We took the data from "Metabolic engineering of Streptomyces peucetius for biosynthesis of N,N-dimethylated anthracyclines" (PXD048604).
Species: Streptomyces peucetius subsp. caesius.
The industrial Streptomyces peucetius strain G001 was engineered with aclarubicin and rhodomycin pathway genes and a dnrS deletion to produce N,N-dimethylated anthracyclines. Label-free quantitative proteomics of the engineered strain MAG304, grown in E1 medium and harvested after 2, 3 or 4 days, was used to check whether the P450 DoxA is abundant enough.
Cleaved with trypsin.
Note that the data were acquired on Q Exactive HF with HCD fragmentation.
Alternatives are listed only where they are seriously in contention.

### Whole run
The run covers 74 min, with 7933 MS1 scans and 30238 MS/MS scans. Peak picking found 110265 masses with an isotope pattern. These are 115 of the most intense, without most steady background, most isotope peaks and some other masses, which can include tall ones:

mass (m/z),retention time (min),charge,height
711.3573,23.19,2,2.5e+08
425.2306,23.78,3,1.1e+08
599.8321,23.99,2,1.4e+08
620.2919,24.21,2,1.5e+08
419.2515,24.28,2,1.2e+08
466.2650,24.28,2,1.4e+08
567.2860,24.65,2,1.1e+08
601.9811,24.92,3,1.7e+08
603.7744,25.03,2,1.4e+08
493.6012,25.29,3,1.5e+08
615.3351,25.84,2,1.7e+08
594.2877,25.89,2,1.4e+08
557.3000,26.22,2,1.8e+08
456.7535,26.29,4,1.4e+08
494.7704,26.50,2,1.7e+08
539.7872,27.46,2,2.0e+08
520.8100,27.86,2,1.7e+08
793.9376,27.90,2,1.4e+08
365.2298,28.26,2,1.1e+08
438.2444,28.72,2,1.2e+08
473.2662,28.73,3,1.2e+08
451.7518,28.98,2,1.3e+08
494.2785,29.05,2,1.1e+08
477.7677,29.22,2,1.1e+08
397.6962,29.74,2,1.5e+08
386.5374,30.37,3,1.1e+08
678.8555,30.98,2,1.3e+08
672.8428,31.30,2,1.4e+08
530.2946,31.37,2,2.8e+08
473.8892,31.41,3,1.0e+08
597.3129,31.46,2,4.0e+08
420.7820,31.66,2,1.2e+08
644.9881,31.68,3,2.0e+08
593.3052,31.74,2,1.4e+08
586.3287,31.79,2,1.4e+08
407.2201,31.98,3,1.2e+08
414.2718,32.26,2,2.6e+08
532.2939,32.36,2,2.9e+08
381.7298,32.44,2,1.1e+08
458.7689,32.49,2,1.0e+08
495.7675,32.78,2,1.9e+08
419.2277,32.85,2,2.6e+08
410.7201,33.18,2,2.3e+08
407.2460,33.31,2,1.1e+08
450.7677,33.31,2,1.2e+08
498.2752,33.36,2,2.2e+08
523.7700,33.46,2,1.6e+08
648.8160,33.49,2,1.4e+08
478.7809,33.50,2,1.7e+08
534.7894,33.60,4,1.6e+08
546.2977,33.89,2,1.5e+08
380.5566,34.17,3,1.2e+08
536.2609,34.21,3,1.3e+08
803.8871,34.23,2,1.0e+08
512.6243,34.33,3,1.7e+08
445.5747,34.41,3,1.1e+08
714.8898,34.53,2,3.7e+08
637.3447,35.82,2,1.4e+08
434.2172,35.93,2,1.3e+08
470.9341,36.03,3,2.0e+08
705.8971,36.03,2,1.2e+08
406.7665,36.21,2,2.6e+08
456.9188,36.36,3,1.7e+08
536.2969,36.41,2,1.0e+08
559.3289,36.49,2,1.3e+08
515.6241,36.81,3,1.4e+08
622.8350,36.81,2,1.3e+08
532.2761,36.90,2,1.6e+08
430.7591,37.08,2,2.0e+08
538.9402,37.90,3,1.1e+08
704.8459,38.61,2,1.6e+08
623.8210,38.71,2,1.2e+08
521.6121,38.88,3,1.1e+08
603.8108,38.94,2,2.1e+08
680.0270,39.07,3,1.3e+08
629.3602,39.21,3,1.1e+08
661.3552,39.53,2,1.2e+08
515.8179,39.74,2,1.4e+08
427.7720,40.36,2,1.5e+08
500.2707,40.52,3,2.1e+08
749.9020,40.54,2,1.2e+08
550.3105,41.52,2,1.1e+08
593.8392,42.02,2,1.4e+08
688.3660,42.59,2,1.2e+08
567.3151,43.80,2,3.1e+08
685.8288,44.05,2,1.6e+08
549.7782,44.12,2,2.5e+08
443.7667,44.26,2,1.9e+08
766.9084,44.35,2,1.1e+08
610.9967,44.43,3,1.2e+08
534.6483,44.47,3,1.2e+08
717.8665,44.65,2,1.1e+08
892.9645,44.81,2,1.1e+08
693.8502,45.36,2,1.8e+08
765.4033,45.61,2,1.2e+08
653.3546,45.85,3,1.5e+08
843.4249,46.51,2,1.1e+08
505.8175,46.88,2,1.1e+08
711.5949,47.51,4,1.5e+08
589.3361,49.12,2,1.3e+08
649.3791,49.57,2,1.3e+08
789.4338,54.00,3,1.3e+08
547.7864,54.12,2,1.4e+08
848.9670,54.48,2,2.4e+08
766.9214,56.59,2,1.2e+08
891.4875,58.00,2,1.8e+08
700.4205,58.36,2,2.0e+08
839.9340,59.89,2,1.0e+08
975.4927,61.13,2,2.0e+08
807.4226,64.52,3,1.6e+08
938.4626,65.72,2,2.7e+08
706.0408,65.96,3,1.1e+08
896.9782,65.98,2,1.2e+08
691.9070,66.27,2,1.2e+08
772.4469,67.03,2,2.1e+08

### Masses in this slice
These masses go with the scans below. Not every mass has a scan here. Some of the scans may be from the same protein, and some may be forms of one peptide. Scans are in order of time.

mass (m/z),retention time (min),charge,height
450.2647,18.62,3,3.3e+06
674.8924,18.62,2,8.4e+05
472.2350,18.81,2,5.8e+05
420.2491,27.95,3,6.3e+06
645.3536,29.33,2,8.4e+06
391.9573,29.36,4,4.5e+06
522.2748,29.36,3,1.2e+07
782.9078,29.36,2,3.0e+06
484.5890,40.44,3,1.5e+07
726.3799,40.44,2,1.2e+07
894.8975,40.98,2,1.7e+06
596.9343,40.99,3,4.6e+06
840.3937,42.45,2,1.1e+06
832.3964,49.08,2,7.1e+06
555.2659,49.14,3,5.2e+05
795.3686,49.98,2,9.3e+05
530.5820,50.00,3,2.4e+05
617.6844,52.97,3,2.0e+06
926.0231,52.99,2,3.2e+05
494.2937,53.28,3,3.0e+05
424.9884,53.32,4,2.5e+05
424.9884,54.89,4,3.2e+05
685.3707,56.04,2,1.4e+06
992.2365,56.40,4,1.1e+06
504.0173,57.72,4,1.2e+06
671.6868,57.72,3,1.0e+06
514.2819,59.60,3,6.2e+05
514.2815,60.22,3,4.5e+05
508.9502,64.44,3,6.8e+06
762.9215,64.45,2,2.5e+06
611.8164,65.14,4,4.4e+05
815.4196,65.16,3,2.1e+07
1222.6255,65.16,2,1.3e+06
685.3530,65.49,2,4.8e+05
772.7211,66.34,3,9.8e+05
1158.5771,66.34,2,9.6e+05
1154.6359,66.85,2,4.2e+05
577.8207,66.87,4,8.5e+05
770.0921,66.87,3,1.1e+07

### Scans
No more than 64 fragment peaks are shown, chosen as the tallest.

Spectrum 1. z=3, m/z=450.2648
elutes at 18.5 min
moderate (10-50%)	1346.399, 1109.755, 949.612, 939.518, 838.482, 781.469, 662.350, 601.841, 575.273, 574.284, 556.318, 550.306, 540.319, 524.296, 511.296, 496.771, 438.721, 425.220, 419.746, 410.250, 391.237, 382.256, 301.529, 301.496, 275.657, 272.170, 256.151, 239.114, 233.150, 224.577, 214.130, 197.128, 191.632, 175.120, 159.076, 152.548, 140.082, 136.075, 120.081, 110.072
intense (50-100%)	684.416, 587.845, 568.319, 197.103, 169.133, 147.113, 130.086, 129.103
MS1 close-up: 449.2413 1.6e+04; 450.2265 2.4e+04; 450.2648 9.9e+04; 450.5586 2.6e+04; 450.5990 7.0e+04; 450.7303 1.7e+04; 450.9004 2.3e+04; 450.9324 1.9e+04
Putative IDs:
* GRPVTGPGNRPLK (confident)
From: DNA-directed RNA polymerase subunit beta' (rpoC, A0ABY6I9X6)
Fragment ions:
y1	147.113
y6	684.416
y7	781.469
y7^2	391.237
y8	838.482
y8^2	419.746
b2	214.130
b4	410.250
b5	511.296
b5^2	256.151
b6	568.319
b10^2	496.771
b12^2	601.841
y1-18	129.103
y1-17	130.086
b2-17	197.103
b6-18	550.306
b6-18^2	275.657
a4	382.256
internal TG	159.076
internal PV-28	169.133
internal PV	197.128

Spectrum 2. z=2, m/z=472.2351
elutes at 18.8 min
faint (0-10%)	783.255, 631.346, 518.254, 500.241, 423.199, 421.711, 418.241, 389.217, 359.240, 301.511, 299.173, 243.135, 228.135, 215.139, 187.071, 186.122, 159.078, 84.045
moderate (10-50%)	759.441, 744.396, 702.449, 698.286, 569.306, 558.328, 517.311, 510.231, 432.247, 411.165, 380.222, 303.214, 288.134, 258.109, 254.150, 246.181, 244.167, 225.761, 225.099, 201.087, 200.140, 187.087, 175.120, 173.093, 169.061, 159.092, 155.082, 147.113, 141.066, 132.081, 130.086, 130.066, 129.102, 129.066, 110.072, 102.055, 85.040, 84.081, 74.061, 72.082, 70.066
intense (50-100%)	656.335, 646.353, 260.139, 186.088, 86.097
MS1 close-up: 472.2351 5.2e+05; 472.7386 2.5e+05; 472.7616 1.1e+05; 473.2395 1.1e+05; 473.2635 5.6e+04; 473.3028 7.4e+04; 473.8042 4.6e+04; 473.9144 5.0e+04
Putative IDs:
* TWSHGEVK (confident)
From: DNA-directed RNA polymerase subunit beta' (rpoC, A0ABY6I9X6)
Fragment ions:
y1	147.113
y2	246.181
y4	432.247
y5	569.306
y6	656.335
y7^2	421.711
b2	288.134
b6	698.286
y1-18	129.102
y1-17	130.086
a1	74.061
a2	260.139
internal SHGE	411.165
internal HGEV	423.199
imm V	72.082
imm E-18	84.045
imm K-17	84.081
imm E	102.055
imm H	110.072
imm W	159.092

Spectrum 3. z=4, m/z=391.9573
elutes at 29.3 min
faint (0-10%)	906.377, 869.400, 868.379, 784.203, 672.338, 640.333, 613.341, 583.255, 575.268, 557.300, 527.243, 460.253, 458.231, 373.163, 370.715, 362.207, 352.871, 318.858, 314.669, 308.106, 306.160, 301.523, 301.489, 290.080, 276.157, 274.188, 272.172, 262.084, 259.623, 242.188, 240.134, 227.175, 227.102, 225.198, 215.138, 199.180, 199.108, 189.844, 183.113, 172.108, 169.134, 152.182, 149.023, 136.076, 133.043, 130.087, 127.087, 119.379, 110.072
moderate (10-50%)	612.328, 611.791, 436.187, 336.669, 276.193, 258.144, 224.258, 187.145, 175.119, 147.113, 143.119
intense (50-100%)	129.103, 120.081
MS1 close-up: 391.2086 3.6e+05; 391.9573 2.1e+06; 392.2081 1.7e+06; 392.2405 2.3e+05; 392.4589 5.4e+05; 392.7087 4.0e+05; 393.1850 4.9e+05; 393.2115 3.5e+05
Putative IDs:
* TLKPEKDGLFC[Carbamidomethyl]EK (confident)
From: DNA-directed RNA polymerase subunit beta' (rpoC, A0ABY6I9X6)
Fragment ions:
y1	147.113
y2	276.157
y3	436.187
y4	583.255
y7	868.379
y10^2	611.791
b2	215.138
y1-18	129.103
y1-17	130.087
y2-18	258.144
a2	187.145
internal PEKDG	527.243
internal PEKDGL	640.333
imm F	120.081
imm C(cam)	133.043

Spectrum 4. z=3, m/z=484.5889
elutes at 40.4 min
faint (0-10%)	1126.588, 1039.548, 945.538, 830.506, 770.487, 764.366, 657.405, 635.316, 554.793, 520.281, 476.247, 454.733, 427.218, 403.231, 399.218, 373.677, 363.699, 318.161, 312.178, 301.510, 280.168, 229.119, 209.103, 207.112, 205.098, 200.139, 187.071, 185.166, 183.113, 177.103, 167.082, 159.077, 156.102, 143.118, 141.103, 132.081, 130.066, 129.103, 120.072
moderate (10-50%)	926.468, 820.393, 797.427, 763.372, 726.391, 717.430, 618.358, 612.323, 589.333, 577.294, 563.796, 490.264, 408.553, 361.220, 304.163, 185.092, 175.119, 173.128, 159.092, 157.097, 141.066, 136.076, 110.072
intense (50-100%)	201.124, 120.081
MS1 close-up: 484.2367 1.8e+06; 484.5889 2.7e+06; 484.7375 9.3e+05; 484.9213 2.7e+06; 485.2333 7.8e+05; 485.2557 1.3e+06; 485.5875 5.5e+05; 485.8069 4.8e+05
Putative IDs:
* DLPSLEAHVSVER (confident)
From: DNA-directed RNA polymerase subunit beta' (rpoC, A0ABY6I9X6)
Fragment ions:
y1	175.119
y2	304.163
y3	403.231
y4	490.264
y5	589.333
y6	726.391
y6^2	363.699
y7	797.427
y7^2	399.218
y8	926.468
y9	1039.548
y9^2	520.281
y10	1126.588
y10^2	563.796
y11^2	612.323
y11^3	408.553
b2	229.119
y8-18^2	454.733
y10-18^2	554.793
a2	201.124
internal PS-28	157.097
internal PS-18	167.082
internal PS	185.092
internal AH	209.103
internal PSLE	427.218
internal PSLEAH	635.316
imm H	110.072
Looks chimeric with: ADSSFDIVSKVER (3+), giving b2 187.071, y5 618.358, y6 717.430, y7 830.506, y8 945.538

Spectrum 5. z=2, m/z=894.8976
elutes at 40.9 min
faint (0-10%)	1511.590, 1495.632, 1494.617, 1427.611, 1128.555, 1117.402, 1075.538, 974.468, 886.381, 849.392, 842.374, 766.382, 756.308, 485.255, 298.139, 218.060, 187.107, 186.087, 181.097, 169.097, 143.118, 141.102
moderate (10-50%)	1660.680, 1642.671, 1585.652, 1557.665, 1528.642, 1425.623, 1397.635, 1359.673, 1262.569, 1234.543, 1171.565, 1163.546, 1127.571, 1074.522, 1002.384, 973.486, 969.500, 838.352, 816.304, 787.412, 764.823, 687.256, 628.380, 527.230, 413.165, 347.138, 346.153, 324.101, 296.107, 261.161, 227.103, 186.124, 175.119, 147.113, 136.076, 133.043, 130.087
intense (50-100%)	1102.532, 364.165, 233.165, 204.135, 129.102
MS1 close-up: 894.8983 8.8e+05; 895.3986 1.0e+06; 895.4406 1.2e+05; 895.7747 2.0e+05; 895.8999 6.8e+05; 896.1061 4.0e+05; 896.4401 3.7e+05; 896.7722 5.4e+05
Putative IDs:
* IFGPTRDWEC[Carbamidomethyl]YC[Carbamidomethyl]GK (confident)
From: DNA-directed RNA polymerase subunit beta' (rpoC, A0ABY6I9X6)
Fragment ions:
y1	147.113
y2	204.135
y3	364.165
y4	527.230
y5	687.256
y6	816.304
y7	1002.384
y8	1117.402
y12	1528.642
y12^2	764.823
y13^2	838.352
b2	261.161
b7	787.412
b8	973.486
b9	1102.532
b10	1262.569
b11	1425.623
b12	1585.652
b13	1642.671
y1-18	129.102
y1-17	130.087
y2-18	186.124
y2-17	187.107
y3-18	346.153
y3-17	347.138
y12-17	1511.590
y12-17^2	756.308
a2	233.165
a11	1397.635
a12	1557.665
p-17^2	886.381
internal C[Carbamidomethyl]G	218.060
internal C[Carbamidomethyl]Y-28	296.107
internal C[Carbamidomethyl]Y	324.101
imm C(cam)	133.043
imm Y	136.076

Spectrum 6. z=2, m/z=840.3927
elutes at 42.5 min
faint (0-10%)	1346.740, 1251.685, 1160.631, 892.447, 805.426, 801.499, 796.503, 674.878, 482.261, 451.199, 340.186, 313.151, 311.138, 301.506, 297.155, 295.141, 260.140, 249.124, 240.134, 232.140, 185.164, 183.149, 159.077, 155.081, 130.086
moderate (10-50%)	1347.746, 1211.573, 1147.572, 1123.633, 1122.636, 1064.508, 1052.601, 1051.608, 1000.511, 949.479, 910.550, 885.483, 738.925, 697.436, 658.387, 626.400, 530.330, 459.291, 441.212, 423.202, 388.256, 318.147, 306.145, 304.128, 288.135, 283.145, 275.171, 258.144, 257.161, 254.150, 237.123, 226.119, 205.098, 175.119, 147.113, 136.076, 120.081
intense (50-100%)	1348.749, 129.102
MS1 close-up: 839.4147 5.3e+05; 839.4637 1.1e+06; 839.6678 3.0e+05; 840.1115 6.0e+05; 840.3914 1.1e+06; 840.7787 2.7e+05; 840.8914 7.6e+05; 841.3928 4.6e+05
Putative IDs:
* FGTYFDGSM[Oxidation]GAAALQK (confident)
From: DNA-directed RNA polymerase subunit beta' (rpoC, A0ABY6I9X6)
Fragment ions:
y1	147.113
y2	275.171
y3	388.256
y4	459.291
y5	530.330
y7	658.387
y8	805.426
y9	892.447
y10	949.479
y11	1064.508
y12	1211.573
b2	205.098
b3	306.145
y1-18	129.102
y1-17	130.086
y2-18	257.161
y2-17	258.144
y10-64	885.483
y11-64	1000.511
y12-64	1147.572
b3-18	288.135
b4-18	451.199
imm F	120.081
imm Y	136.076

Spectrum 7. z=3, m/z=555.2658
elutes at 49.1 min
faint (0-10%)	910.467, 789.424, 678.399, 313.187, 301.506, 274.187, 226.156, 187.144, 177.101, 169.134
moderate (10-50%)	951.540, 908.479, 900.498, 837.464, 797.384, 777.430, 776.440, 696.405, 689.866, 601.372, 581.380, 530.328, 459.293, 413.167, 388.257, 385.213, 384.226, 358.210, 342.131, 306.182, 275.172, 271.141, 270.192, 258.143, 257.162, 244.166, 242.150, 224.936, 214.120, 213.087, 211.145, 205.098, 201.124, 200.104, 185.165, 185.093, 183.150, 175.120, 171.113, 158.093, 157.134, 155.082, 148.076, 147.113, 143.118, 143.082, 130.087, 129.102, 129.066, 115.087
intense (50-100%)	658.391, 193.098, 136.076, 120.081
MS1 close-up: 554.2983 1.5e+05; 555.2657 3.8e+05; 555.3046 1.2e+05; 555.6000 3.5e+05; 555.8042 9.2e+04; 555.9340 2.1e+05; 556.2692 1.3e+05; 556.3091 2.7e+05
Relative to scan 6, this peptide measures about 16.00 Da lighter. Recurring here: that scan's b2, y1, y2, y3, y4, y5 and y7. Shifted by that mass: scan 6's y8 to 789.424.
Putative IDs:
* FGTYFDGSMGAAALQK (confident)
From: DNA-directed RNA polymerase subunit beta' (rpoC, A0ABY6I9X6)
Fragment ions:
y1	147.113
y2	275.172
y3	388.257
y4	459.293
y5	530.328
y6	601.372
y7	658.391
y8	789.424
b2	205.098
y1-18	129.102
y1-17	130.087
y2-18	257.162
y2-17	258.143
a2	177.101
internal GAA	200.104
internal AAA	214.120
internal GAAA	271.141
internal ALQ	313.187
internal AALQ	384.226
imm F	120.081
imm Y	136.076

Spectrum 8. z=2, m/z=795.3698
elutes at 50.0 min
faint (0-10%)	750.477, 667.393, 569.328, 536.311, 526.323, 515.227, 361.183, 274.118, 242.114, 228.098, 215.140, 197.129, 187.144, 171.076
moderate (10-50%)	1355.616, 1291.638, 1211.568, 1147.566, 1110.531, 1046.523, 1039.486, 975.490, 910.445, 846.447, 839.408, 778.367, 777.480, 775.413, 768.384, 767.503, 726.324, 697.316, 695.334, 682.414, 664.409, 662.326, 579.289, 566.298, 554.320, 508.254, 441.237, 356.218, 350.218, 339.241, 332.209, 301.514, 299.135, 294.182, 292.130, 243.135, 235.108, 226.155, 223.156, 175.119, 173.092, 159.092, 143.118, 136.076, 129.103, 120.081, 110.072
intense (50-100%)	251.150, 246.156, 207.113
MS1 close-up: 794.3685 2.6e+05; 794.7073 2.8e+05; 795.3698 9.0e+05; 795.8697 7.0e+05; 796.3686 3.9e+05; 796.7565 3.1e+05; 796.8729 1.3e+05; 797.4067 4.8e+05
Putative IDs:
* SFGSTAEAIM[Oxidation]AFDAR (confident)
From: DNA-directed RNA polymerase subunit beta' (rpoC, A0ABY6I9X6)
Fragment ions:
y1	175.119
y2	246.156
y3	361.183
y4	508.254
y5	579.289
y6	726.324
y7	839.408
y8	910.445
y9	1039.486
y10	1110.531
y11	1211.568
y13	1355.616
b2	235.108
b3	292.130
y6-64	662.326
y7-64	775.413
y8-64	846.447
y9-64	975.490
y10-64	1046.523
b3-18	274.118
a2	207.113
imm F	120.081

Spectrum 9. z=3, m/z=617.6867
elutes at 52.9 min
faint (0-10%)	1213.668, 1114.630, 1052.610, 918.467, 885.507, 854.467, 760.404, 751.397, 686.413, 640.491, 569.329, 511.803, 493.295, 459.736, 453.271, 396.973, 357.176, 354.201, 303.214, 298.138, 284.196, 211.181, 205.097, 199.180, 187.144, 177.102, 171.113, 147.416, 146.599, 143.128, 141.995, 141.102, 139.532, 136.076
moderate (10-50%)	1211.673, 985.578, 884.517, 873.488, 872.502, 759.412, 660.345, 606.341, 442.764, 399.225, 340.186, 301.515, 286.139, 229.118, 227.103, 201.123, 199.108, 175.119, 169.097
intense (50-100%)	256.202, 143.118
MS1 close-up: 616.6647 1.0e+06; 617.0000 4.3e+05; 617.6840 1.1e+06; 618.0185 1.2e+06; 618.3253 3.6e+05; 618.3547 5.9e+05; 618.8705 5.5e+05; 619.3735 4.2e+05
Putative IDs:
* [Carbamidomethyl]-LLDLGAPEIIVNNEKR (fairly confident)
From: DNA-directed RNA polymerase subunit beta' (rpoC, A0ABY6I9X6)
Fragment ions:
y1	175.119
y2	303.214
y5	660.345
y6	759.412
y7	872.502
y8	985.578
y8^2	493.295
y9	1114.630
y10	1211.673
y10^2	606.341
b1	171.113
b2	284.196
b3	399.225
b5	569.329
a1	143.118
a2	256.202
internal AP-28	141.102
internal AP	169.097
internal PE-28	199.108
internal LD-28	201.123
internal PE	227.103
internal LD	229.118
internal DLG	286.139
internal APE	298.138
internal PEI	340.186
internal DLGA	357.176
internal PEII	453.271

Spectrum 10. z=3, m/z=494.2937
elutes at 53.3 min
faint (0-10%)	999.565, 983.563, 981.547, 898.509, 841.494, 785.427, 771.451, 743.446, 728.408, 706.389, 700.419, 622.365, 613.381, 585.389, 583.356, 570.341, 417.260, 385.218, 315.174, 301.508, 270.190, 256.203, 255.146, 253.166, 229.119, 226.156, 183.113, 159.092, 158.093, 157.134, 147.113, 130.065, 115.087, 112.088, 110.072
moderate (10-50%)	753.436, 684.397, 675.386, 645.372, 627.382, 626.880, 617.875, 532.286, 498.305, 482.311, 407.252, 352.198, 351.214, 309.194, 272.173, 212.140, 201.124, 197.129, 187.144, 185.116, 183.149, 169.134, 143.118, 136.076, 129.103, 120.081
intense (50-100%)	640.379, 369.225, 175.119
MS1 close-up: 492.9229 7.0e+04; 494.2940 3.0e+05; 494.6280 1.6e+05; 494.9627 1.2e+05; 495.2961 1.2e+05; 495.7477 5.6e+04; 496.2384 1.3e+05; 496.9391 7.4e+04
Putative IDs:
* IDIRFPVGTIPPR (confident)
From: DNA-directed RNA polymerase subunit beta' (rpoC, A0ABY6I9X6)
Fragment ions:
y1	175.119
y2	272.173
y3	369.225
y3^2	185.116
y4	482.311
y5	583.356
y6	640.379
y9	983.563
y10^2	570.341
y11^2	626.880
y12^2	684.397
b2	229.119
b4	498.305
b5	645.372
b7	841.494
b8	898.509
b9	999.565
y1-17	158.093
y2-17	255.146
y3-18	351.214
y3-17	352.198
y6-18	622.365
y11-18^2	617.875
y12-18^2	675.386
b9-18	981.547
a2	201.124
internal PV-28	169.134
internal PV	197.129
internal DIR	385.218
internal IRF	417.260
internal DIRF	532.286
imm R-17	112.088
imm F	120.081
y11^2 isotope	627.382

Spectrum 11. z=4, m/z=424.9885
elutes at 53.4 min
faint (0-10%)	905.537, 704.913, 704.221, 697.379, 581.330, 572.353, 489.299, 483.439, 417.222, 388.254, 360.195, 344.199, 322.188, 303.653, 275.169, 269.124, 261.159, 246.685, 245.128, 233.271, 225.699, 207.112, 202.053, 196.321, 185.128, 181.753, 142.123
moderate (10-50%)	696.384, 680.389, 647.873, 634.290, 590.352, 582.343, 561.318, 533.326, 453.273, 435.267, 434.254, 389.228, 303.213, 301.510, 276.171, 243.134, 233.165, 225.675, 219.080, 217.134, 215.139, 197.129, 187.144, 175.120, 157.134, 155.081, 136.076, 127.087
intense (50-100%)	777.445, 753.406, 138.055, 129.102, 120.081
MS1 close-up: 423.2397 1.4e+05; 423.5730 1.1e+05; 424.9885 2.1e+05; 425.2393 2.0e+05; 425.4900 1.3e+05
Putative IDs:
* AM[Oxidation]ALELFKPFVMKR (confident)
From: DNA-directed RNA polymerase subunit beta' (rpoC, A0ABY6I9X6)
Fragment ions:
y1	175.120
y2	303.213
y3	434.254
y4	533.326
y5	680.389
y6	777.445
y6^2	389.228
y7	905.537
y7^2	453.273
y10^2	647.873
b2	219.080
y3-17	417.222
b2-64	155.081
b6-64	581.330
b13-17^2	753.406
internal PFV	344.199
imm F	120.081

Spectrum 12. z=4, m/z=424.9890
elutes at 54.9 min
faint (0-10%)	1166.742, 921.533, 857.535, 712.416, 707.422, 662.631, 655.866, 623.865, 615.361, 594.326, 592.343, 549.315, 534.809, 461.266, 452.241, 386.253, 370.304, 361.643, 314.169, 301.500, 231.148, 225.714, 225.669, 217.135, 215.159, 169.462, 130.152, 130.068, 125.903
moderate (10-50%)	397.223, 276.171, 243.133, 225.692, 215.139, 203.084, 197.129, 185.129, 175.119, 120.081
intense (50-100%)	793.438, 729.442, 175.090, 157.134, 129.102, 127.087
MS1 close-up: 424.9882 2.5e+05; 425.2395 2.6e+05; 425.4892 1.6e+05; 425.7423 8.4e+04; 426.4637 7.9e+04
Putative IDs:
* AMALELFKPFVM[Oxidation]KR (confident)
From: DNA-directed RNA polymerase subunit beta' (rpoC, A0ABY6I9X6)
Fragment ions:
y1	175.119
y4	549.315
y6	793.438
y6^2	397.223
y7	921.533
y7^2	461.266
y8^2	534.809
y10^2	655.866
y11^2	712.416
b2	203.084
y3-64	386.253
y6-64	729.442
y7-64	857.535
y10-64^2	623.865
a2	175.090
internal ALE	314.169
imm F	120.081

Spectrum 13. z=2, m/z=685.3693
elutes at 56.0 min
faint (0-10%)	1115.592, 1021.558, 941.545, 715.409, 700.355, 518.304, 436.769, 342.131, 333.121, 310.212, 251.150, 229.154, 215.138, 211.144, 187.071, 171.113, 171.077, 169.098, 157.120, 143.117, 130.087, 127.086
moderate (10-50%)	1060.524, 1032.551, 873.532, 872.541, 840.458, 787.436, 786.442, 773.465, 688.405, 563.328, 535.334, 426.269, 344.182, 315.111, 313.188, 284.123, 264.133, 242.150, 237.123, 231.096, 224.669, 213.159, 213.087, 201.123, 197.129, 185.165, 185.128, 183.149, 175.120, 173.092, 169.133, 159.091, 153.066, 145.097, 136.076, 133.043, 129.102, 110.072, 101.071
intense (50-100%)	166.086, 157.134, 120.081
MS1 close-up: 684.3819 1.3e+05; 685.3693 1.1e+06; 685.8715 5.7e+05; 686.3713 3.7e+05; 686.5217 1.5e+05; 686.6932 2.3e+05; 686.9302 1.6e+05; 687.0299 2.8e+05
Putative IDs:
* AIQIHPLVC[Carbamidomethyl]TAF (confident)
From: DNA-directed RNA polymerase subunit beta' (rpoC, A0ABY6I9X6)
Fragment ions:
y1	166.086
y2	237.123
b2	185.128
b3	313.188
b4	426.269
b5	563.328
b7	773.465
b8	872.541
b8^2	436.769
b9	1032.551
b10-18	1115.592
a2	157.134
a5	535.334
internal TA-28	145.097
internal TA	173.092
internal PL-28	183.149
internal LV-28	185.165
internal PL	211.144
internal LV	213.159
internal IQ	242.150
internal IH	251.150
internal PLV	310.212
internal C[Carbamidomethyl]TA-18	315.111
internal C[Carbamidomethyl]TA	333.121
imm Q	101.071
imm H	110.072
imm F	120.081
imm C(cam)	133.043

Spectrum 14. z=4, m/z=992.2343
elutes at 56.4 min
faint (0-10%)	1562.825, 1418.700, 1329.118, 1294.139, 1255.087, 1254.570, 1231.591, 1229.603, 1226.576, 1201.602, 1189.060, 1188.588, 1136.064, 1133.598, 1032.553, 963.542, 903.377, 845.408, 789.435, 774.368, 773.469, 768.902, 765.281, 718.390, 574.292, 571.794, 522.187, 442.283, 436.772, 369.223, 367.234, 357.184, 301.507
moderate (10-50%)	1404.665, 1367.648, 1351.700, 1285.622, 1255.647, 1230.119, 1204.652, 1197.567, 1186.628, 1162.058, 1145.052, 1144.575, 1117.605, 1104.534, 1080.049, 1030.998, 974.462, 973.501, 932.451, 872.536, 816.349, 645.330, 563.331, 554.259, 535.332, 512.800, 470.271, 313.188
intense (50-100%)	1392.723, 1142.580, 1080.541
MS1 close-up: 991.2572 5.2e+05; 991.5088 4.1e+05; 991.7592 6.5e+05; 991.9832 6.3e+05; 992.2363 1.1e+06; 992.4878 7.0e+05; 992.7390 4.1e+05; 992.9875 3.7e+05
Putative IDs: not identified

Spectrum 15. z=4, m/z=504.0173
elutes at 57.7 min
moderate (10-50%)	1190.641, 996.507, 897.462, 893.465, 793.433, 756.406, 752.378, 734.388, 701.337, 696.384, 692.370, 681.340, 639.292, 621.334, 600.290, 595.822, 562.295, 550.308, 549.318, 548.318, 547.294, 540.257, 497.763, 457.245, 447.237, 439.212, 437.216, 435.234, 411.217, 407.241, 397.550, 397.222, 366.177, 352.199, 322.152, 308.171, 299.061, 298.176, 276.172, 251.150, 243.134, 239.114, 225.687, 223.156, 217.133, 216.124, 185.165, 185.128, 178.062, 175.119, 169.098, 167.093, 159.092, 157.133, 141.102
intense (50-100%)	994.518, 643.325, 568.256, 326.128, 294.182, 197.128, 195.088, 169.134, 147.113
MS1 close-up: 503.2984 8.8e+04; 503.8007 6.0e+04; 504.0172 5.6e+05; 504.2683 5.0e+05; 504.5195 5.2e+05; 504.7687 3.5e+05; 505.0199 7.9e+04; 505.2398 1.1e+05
Putative IDs:
* MGHIELAAPVTHIWYFK (confident)
From: DNA-directed RNA polymerase subunit beta' (rpoC, A0ABY6I9X6)
Fragment ions:
y1	147.113
y2	294.182
y3	457.245
y4	643.325
y5	756.406
y6	893.465
y6^2	447.237
y7	994.518
y7^2	497.763
y8^2	547.294
y9	1190.641
y9^2	595.822
y9^3	397.550
b3	326.128
b4	439.212
b5	568.256
b6	681.340
b7	752.378
y2-18	276.172
a4	411.217
a5	540.257
internal AP-28	141.102
internal LA-28	157.133
internal GH-28	167.093
internal AP	169.098
internal PV-28	169.134
internal LA	185.128
internal GH	195.088
internal PV	197.128
internal HI-28	223.156
internal TH	239.114
internal IE	243.134
internal HI	251.150
internal PVT	298.176
internal GHI	308.171
internal THI	352.199
internal PVTH	435.234
internal GHIE	437.216
internal PVTHI	548.318
internal HIWY	600.290
imm W	159.092

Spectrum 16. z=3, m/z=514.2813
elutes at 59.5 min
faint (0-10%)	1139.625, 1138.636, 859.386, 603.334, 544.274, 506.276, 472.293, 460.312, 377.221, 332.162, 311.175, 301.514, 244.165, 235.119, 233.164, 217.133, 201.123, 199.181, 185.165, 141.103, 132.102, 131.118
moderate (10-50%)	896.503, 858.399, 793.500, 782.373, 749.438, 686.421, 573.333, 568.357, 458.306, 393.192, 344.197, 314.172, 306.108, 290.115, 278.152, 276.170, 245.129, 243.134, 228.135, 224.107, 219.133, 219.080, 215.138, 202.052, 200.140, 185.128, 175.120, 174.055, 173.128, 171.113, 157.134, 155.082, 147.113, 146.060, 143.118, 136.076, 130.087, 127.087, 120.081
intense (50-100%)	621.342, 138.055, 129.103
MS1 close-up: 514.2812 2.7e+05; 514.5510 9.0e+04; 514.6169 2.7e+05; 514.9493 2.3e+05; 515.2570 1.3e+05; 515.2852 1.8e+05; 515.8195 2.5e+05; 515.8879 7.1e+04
Against scan 11, the neutral mass is about 156.10 Da lighter. The peaks in common include scan 11's b2. Moved by the same mass, divided by the ion's charge: scan 11's y2 to 147.113 (y1 here), y3 to 278.152 (y2 here), y4 to 377.221 (y3 here), y6 to 621.342 (y5 here), y6^2 to 311.175 (y5^2 here).
Putative IDs:
* AM[Oxidation]ALELFKPFVMK (confident)
From: DNA-directed RNA polymerase subunit beta' (rpoC, A0ABY6I9X6)
Fragment ions:
y1	147.113
y2	278.152
y3	377.221
y5	621.342
y5^2	311.175
y6	749.438
y7	896.503
y9	1138.636
b2	219.080
b3	290.115
y1-18	129.103
y1-17	130.087
y4-18	506.276
b2-64	155.082
internal ALE	314.172
internal M[Oxidation]AL	332.162
internal PFV	344.197
internal KPFV	472.293
imm F	120.081
Looks chimeric with: GGLILDIGLR (2+), giving y1 175.120, b3 228.135, y4 458.306, y5 573.333, y6 686.421

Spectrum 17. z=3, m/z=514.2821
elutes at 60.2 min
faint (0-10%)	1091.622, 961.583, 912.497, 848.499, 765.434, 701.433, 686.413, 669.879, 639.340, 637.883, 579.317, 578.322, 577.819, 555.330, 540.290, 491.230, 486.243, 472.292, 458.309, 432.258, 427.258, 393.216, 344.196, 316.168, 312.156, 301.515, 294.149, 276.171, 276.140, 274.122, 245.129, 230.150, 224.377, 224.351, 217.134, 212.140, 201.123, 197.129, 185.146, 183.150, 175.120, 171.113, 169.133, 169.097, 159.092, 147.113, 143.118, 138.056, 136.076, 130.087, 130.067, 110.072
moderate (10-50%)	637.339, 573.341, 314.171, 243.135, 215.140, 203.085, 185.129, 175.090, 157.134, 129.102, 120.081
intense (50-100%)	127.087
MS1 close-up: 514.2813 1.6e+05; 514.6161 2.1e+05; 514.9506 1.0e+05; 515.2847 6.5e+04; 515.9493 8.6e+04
Against scan 12, the neutral mass is about 156.10 Da lighter. The peaks in common include that scan's b2. Moved by the same mass, divided by the ion's charge: scan 12's y4 to 393.216 (y3 here), y6 to 637.339 (y5 here), y7 to 765.434 (y6 here), y10^2 to 577.819 (y9^2 here).
Putative IDs:
* AMALELFKPFVM[Oxidation]K (confident)
From: DNA-directed RNA polymerase subunit beta' (rpoC, A0ABY6I9X6)
Fragment ions:
y1	147.113
y2	294.149
y3	393.216
y4	540.290
y5	637.339
y6	765.434
y7	912.497
y9^2	577.819
y11^2	669.879
b2	203.085
b3	274.122
y1-18	129.102
y1-17	130.087
y2-64	230.150
y2-18	276.140
y5-64	573.341
y6-64	701.433
y7-64	848.499
y8-64	961.583
y11-64^2	637.883
a2	175.090
internal ALE	314.171
internal MAL	316.168
internal PFV	344.196
internal ALEL	427.258
internal KPFV	472.292
internal PFVM[Oxidation]	491.230
imm F	120.081
y9^2 isotope	578.322

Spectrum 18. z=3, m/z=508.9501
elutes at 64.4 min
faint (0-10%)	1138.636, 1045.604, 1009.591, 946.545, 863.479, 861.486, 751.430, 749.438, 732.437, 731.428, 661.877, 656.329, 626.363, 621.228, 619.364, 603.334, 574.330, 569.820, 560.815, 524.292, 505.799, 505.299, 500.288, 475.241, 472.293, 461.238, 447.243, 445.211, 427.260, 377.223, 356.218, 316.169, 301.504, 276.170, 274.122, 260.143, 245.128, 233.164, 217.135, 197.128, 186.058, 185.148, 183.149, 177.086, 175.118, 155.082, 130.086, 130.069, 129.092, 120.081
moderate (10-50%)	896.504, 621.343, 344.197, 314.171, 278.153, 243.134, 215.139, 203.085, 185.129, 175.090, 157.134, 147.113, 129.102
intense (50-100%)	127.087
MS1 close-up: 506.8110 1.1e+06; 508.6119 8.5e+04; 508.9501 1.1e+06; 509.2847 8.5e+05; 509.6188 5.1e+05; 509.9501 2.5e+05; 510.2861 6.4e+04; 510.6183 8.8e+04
Relative to scan 16, the neutral mass is about 15.99 Da lighter. Recurring here: that scan's y1, y2, y3, y5, y6, y7 and y9. Moved by the same mass: that scan's b2 to 203.085, b3 to 274.122.
Putative IDs:
* AMALELFKPFVMK (confident)
From: DNA-directed RNA polymerase subunit beta' (rpoC, A0ABY6I9X6)
Fragment ions:
y1	147.113
y2	278.153
y3	377.223
y4	524.292
y5	621.343
y6	749.438
y7	896.504
y8	1009.591
y8^2	505.299
y9	1138.636
y9^2	569.820
y10^2	626.363
y11^2	661.877
b2	203.085
b3	274.122
y1-18	129.102
y1-17	130.086
y2-18	260.143
y9-18^2	560.815
a2	175.090
internal ALE	314.171
internal MAL	316.169
internal PFV	344.197
internal LEL	356.218
internal MALE	445.211
internal KPFV	472.293
internal PFVM	475.241
imm F	120.081

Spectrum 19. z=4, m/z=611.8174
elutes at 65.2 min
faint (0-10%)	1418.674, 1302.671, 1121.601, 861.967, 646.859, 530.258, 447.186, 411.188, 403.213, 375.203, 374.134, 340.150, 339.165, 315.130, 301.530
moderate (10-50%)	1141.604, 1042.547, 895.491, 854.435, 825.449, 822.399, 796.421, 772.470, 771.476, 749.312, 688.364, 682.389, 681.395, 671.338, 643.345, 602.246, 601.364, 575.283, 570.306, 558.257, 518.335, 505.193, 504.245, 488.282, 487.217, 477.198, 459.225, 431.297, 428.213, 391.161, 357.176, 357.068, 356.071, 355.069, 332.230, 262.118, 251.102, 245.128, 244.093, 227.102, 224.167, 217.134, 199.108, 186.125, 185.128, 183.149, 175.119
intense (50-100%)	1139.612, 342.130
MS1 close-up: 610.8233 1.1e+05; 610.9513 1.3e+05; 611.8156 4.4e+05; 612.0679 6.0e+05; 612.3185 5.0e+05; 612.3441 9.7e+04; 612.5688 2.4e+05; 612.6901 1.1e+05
Putative IDs:
* ALFNELLPEDYPFVDYSVGKK (confident)
From: DNA-directed RNA polymerase subunit beta' (rpoC, A0ABY6I9X6)
Fragment ions:
y3	332.230
y4	431.297
y5	518.335
y6	681.395
y7	796.421
y8	895.491
y9	1042.547
y10	1139.612
y10^2	570.306
y11	1302.671
y14^2	822.399
b2	185.128
b5	575.283
b6	688.364
y10-18	1121.601
b5-17	558.257
b6-17	671.338
internal NEL-18	339.165
internal PED	342.130
internal NEL	357.176
internal LFN	375.203
internal FNE	391.161
internal PFVD	459.225
internal LFNE	504.245
internal PEDY	505.193
internal PEDYP	602.246
internal PEDYPF	749.312

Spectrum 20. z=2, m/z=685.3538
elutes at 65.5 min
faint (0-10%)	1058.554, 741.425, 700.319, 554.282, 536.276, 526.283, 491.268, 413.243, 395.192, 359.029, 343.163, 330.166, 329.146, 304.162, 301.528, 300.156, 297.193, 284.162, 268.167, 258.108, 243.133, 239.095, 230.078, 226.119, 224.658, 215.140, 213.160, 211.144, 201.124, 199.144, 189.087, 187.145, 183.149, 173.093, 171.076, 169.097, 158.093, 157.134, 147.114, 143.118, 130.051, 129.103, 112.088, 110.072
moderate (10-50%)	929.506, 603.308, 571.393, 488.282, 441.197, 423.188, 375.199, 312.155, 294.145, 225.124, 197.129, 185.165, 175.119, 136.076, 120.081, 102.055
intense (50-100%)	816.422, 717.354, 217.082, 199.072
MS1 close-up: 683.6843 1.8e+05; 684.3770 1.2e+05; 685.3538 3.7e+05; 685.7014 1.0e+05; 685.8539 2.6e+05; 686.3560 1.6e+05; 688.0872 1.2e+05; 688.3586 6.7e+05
Putative IDs:
* [Gln->pyro-Glu]-QLSEIVNDLAER (confident)
From: DNA-directed RNA polymerase subunit beta' (rpoC, A0ABY6I9X6)
Fragment ions:
y1	175.119
y2	304.162
y3	375.199
y4	488.282
y5	603.308
y6	717.354
y7	816.422
y8	929.506
y9	1058.554
b2	225.124
b3	312.155
b4	441.197
b5	554.282
y1-17	158.093
b3-18	294.145
b4-18	423.188
b5-18	536.276
a2	197.129
a3	284.162
internal IV-28	185.165
internal SE-28	189.087
internal SE-18	199.072
internal LS	201.124
internal IV	213.160
internal EI-28	215.140
internal SE	217.082
internal ND	230.078
internal EI	243.133
internal DLA	300.156
internal VND	329.146
internal LSE	330.166
internal NDL	343.163
imm E	102.055
imm R-17	112.088

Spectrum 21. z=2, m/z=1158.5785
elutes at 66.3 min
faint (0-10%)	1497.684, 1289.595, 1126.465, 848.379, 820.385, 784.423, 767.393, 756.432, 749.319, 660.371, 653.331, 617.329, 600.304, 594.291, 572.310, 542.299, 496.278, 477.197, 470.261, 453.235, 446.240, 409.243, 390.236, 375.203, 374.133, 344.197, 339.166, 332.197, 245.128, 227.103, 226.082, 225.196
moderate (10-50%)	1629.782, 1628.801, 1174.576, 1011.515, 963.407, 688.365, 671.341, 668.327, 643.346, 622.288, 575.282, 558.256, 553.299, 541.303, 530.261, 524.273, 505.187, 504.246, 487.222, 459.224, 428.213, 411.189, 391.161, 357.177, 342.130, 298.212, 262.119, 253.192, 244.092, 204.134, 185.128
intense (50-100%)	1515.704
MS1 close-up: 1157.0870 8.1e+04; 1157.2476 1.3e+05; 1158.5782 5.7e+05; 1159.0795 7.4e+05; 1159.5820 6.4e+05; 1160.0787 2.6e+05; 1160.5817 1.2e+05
Relative to scan 19, this peptide measures about 128.10 Da lighter. Recurring here: scan 19's b2, b5 and b6. Moved by the same mass: that scan's y3 to 204.134 (y2 here), y5 to 390.236 (y4 here), y6 to 553.299 (y5 here), y7 to 668.327 (y6 here), y8 to 767.393 (y7 here).
Putative IDs:
* ALFNELLPEDYPFVDYSVGK (confident)
From: DNA-directed RNA polymerase subunit beta' (rpoC, A0ABY6I9X6)
Fragment ions:
y2	204.134
y4	390.236
y5	553.299
y6	668.327
y7	767.393
y9	1011.515
y10	1174.576
y11	1289.595
y13	1515.704
y14	1628.801
b2	185.128
b3	332.197
b4	446.240
b5	575.282
b6	688.365
y13-18	1497.684
b5-17	558.256
b6-17	671.341
b7-17	784.423
a6	660.371
internal NE-18	226.082
internal PE	227.103
internal NE	244.092
internal PF	245.128
internal FN	262.119
internal NEL-18	339.166
internal PED	342.130
internal PFV	344.197
internal NEL	357.177
internal LFN	375.203
internal FNE	391.161
internal PFVD	459.224
internal NELL	470.261
internal LFNE	504.246
internal PFVDY	622.288
internal PEDYPF	749.319

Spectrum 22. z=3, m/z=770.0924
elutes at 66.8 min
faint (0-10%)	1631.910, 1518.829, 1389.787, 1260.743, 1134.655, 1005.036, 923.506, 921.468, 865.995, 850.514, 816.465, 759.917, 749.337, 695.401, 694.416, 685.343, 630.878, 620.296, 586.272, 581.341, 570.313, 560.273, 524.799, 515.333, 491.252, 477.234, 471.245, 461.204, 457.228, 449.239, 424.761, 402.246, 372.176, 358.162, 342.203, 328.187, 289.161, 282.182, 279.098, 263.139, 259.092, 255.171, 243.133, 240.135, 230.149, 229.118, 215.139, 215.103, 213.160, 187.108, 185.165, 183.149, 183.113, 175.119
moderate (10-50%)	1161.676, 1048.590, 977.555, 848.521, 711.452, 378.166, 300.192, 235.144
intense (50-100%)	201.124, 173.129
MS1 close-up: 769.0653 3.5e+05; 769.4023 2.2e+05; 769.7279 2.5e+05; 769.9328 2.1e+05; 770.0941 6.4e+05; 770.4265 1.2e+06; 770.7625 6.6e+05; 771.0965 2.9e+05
Putative IDs:
* TVVYDVLEEVIAEHPVLLNR (confident)
From: DNA-directed RNA polymerase subunit beta' (rpoC, A0ABY6I9X6)
Fragment ions:
y1	175.119
y2	289.161
y3	402.246
y4	515.333
y6	711.452
y7^2	424.761
y8	977.555
y9	1048.590
y9^2	524.799
y10	1161.676
y10^2	581.341
y11	1260.743
y11^2	630.878
y12	1389.787
y12^2	695.401
y13	1518.829
y13^2	759.917
y14	1631.910
y14^2	816.465
y15^2	865.995
y16^2	923.506
y17^2	1005.036
b2	201.124
b3	300.192
b2-18	183.113
b3-18	282.182
b5-18	560.273
a2	173.129
internal VL-28	185.165
internal DV-28	187.108
internal VL	213.160
internal DV	215.103
internal LE-28	215.139
internal EV	229.118
internal VY-28	235.144
internal LE	243.133
internal EE	259.092
internal VY	263.139
internal YD	279.098
internal DVL	328.187
internal VLE	342.203
internal EEV	358.162
internal LEE	372.176
internal VYD	378.166
internal DVLE	457.228
internal VLEE	471.245
internal VVYD	477.234
internal YDVL	491.252

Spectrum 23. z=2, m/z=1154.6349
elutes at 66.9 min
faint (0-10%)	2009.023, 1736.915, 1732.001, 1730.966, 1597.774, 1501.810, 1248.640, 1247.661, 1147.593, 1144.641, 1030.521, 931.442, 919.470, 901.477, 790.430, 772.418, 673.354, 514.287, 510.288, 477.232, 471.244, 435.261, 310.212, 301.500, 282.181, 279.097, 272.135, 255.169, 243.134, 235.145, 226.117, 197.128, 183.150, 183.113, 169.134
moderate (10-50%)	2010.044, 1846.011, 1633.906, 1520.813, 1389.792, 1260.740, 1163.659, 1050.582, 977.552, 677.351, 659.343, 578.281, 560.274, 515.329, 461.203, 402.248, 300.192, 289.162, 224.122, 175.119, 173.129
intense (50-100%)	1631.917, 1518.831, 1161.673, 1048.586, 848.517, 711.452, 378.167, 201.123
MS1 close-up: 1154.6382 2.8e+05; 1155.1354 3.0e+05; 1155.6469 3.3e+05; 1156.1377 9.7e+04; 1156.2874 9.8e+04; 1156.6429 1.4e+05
Same neutral mass as scan 22, in a different charge state and at about the same time. The peaks in common include that scan's y6, y8, y9, y10, y11, y12, y13 and y14.
Putative IDs:
* TVVYDVLEEVIAEHPVLLNR (confident)
From: DNA-directed RNA polymerase subunit beta' (rpoC, A0ABY6I9X6)
Fragment ions:
y1	175.119
y2	289.162
y3	402.248
y4	515.329
y6	711.452
y7	848.517
y8	977.552
y9	1048.586
y10	1161.673
y11	1260.740
y12	1389.792
y13	1518.831
y14	1631.917
y15	1730.966
y16	1846.011
b2	201.123
b3	300.192
b5	578.281
b6	677.351
b7	790.430
b8	919.470
b10	1147.593
y2-17	272.135
y10-17	1144.641
y13-17	1501.810
b2-18	183.113
b3-18	282.181
b5-18	560.274
b6-18	659.343
b7-18	772.418
b8-18	901.477
b9-18	1030.521
a2	173.129
internal PV-28	169.134
internal PV	197.128
internal LE	243.134
internal YD	279.097
internal PVL	310.212
internal VYD	378.167
internal VLEE	471.244
internal VVYD	477.232

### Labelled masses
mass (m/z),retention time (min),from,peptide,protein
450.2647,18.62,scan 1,GRPVTGPGNRPLK,rpoC
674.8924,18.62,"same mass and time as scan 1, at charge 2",GRPVTGPGNRPLK,rpoC
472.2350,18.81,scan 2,TWSHGEVK,rpoC
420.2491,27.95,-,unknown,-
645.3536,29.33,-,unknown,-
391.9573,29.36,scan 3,TLKPEKDGLFC[Carbamidomethyl]EK,rpoC
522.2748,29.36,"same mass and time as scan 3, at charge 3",TLKPEKDGLFC[Carbamidomethyl]EK,rpoC
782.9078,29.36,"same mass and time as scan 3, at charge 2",TLKPEKDGLFC[Carbamidomethyl]EK,rpoC
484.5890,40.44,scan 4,DLPSLEAHVSVER,rpoC
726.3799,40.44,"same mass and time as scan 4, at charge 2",DLPSLEAHVSVER,rpoC
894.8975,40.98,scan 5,IFGPTRDWEC[Carbamidomethyl]YC[Carbamidomethyl]GK,rpoC
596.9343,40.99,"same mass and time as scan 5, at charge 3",IFGPTRDWEC[Carbamidomethyl]YC[Carbamidomethyl]GK,rpoC
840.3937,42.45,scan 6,FGTYFDGSM[Oxidation]GAAALQK,rpoC
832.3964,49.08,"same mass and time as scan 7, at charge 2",FGTYFDGSMGAAALQK,rpoC
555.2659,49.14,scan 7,FGTYFDGSMGAAALQK,rpoC
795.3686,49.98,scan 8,SFGSTAEAIM[Oxidation]AFDAR,rpoC
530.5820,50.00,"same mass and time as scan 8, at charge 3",SFGSTAEAIM[Oxidation]AFDAR,rpoC
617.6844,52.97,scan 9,[Carbamidomethyl]-LLDLGAPEIIVNNEKR,rpoC
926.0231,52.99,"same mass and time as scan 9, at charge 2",[Carbamidomethyl]-LLDLGAPEIIVNNEKR,rpoC
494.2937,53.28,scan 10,IDIRFPVGTIPPR,rpoC
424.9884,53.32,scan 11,AM[Oxidation]ALELFKPFVMKR,rpoC
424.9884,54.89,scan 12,AMALELFKPFVM[Oxidation]KR,rpoC
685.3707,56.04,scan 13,AIQIHPLVC[Carbamidomethyl]TAF,rpoC
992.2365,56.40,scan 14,unknown,-
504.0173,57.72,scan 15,MGHIELAAPVTHIWYFK,rpoC
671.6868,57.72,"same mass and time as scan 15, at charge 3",MGHIELAAPVTHIWYFK,rpoC
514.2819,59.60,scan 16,AM[Oxidation]ALELFKPFVMK,rpoC
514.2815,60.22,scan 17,AMALELFKPFVM[Oxidation]K,rpoC
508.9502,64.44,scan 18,AMALELFKPFVMK,rpoC
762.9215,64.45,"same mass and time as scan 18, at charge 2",AMALELFKPFVMK,rpoC
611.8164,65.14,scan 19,ALFNELLPEDYPFVDYSVGKK,rpoC
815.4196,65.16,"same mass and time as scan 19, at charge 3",ALFNELLPEDYPFVDYSVGKK,rpoC
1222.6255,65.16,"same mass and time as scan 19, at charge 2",ALFNELLPEDYPFVDYSVGKK,rpoC
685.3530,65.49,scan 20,[Gln->pyro-Glu]-QLSEIVNDLAER,rpoC
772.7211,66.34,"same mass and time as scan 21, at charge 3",ALFNELLPEDYPFVDYSVGK,rpoC
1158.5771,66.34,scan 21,ALFNELLPEDYPFVDYSVGK,rpoC
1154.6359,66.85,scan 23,TVVYDVLEEVIAEHPVLLNR,rpoC
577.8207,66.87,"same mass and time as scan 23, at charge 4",TVVYDVLEEVIAEHPVLLNR,rpoC
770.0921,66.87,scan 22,TVVYDVLEEVIAEHPVLLNR,rpoC

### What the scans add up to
- Scans 1, 2, 3, 4, 5, 6, 7, 8, 9, 10, 11, 12, 13, 15, 16, 17, 18, 19, 20, 21, 22 and 23: 17 peptides of DNA-directed RNA polymerase subunit beta' (rpoC, A0ABY6I9X6). These scans cover residues 22-29, 38-64, 92-108, 147-159, 248-263, 357-372, 388-400, 446-459, 481-500, 521-532, 603-617, 625-637 and 666-698 of its 1299 residues.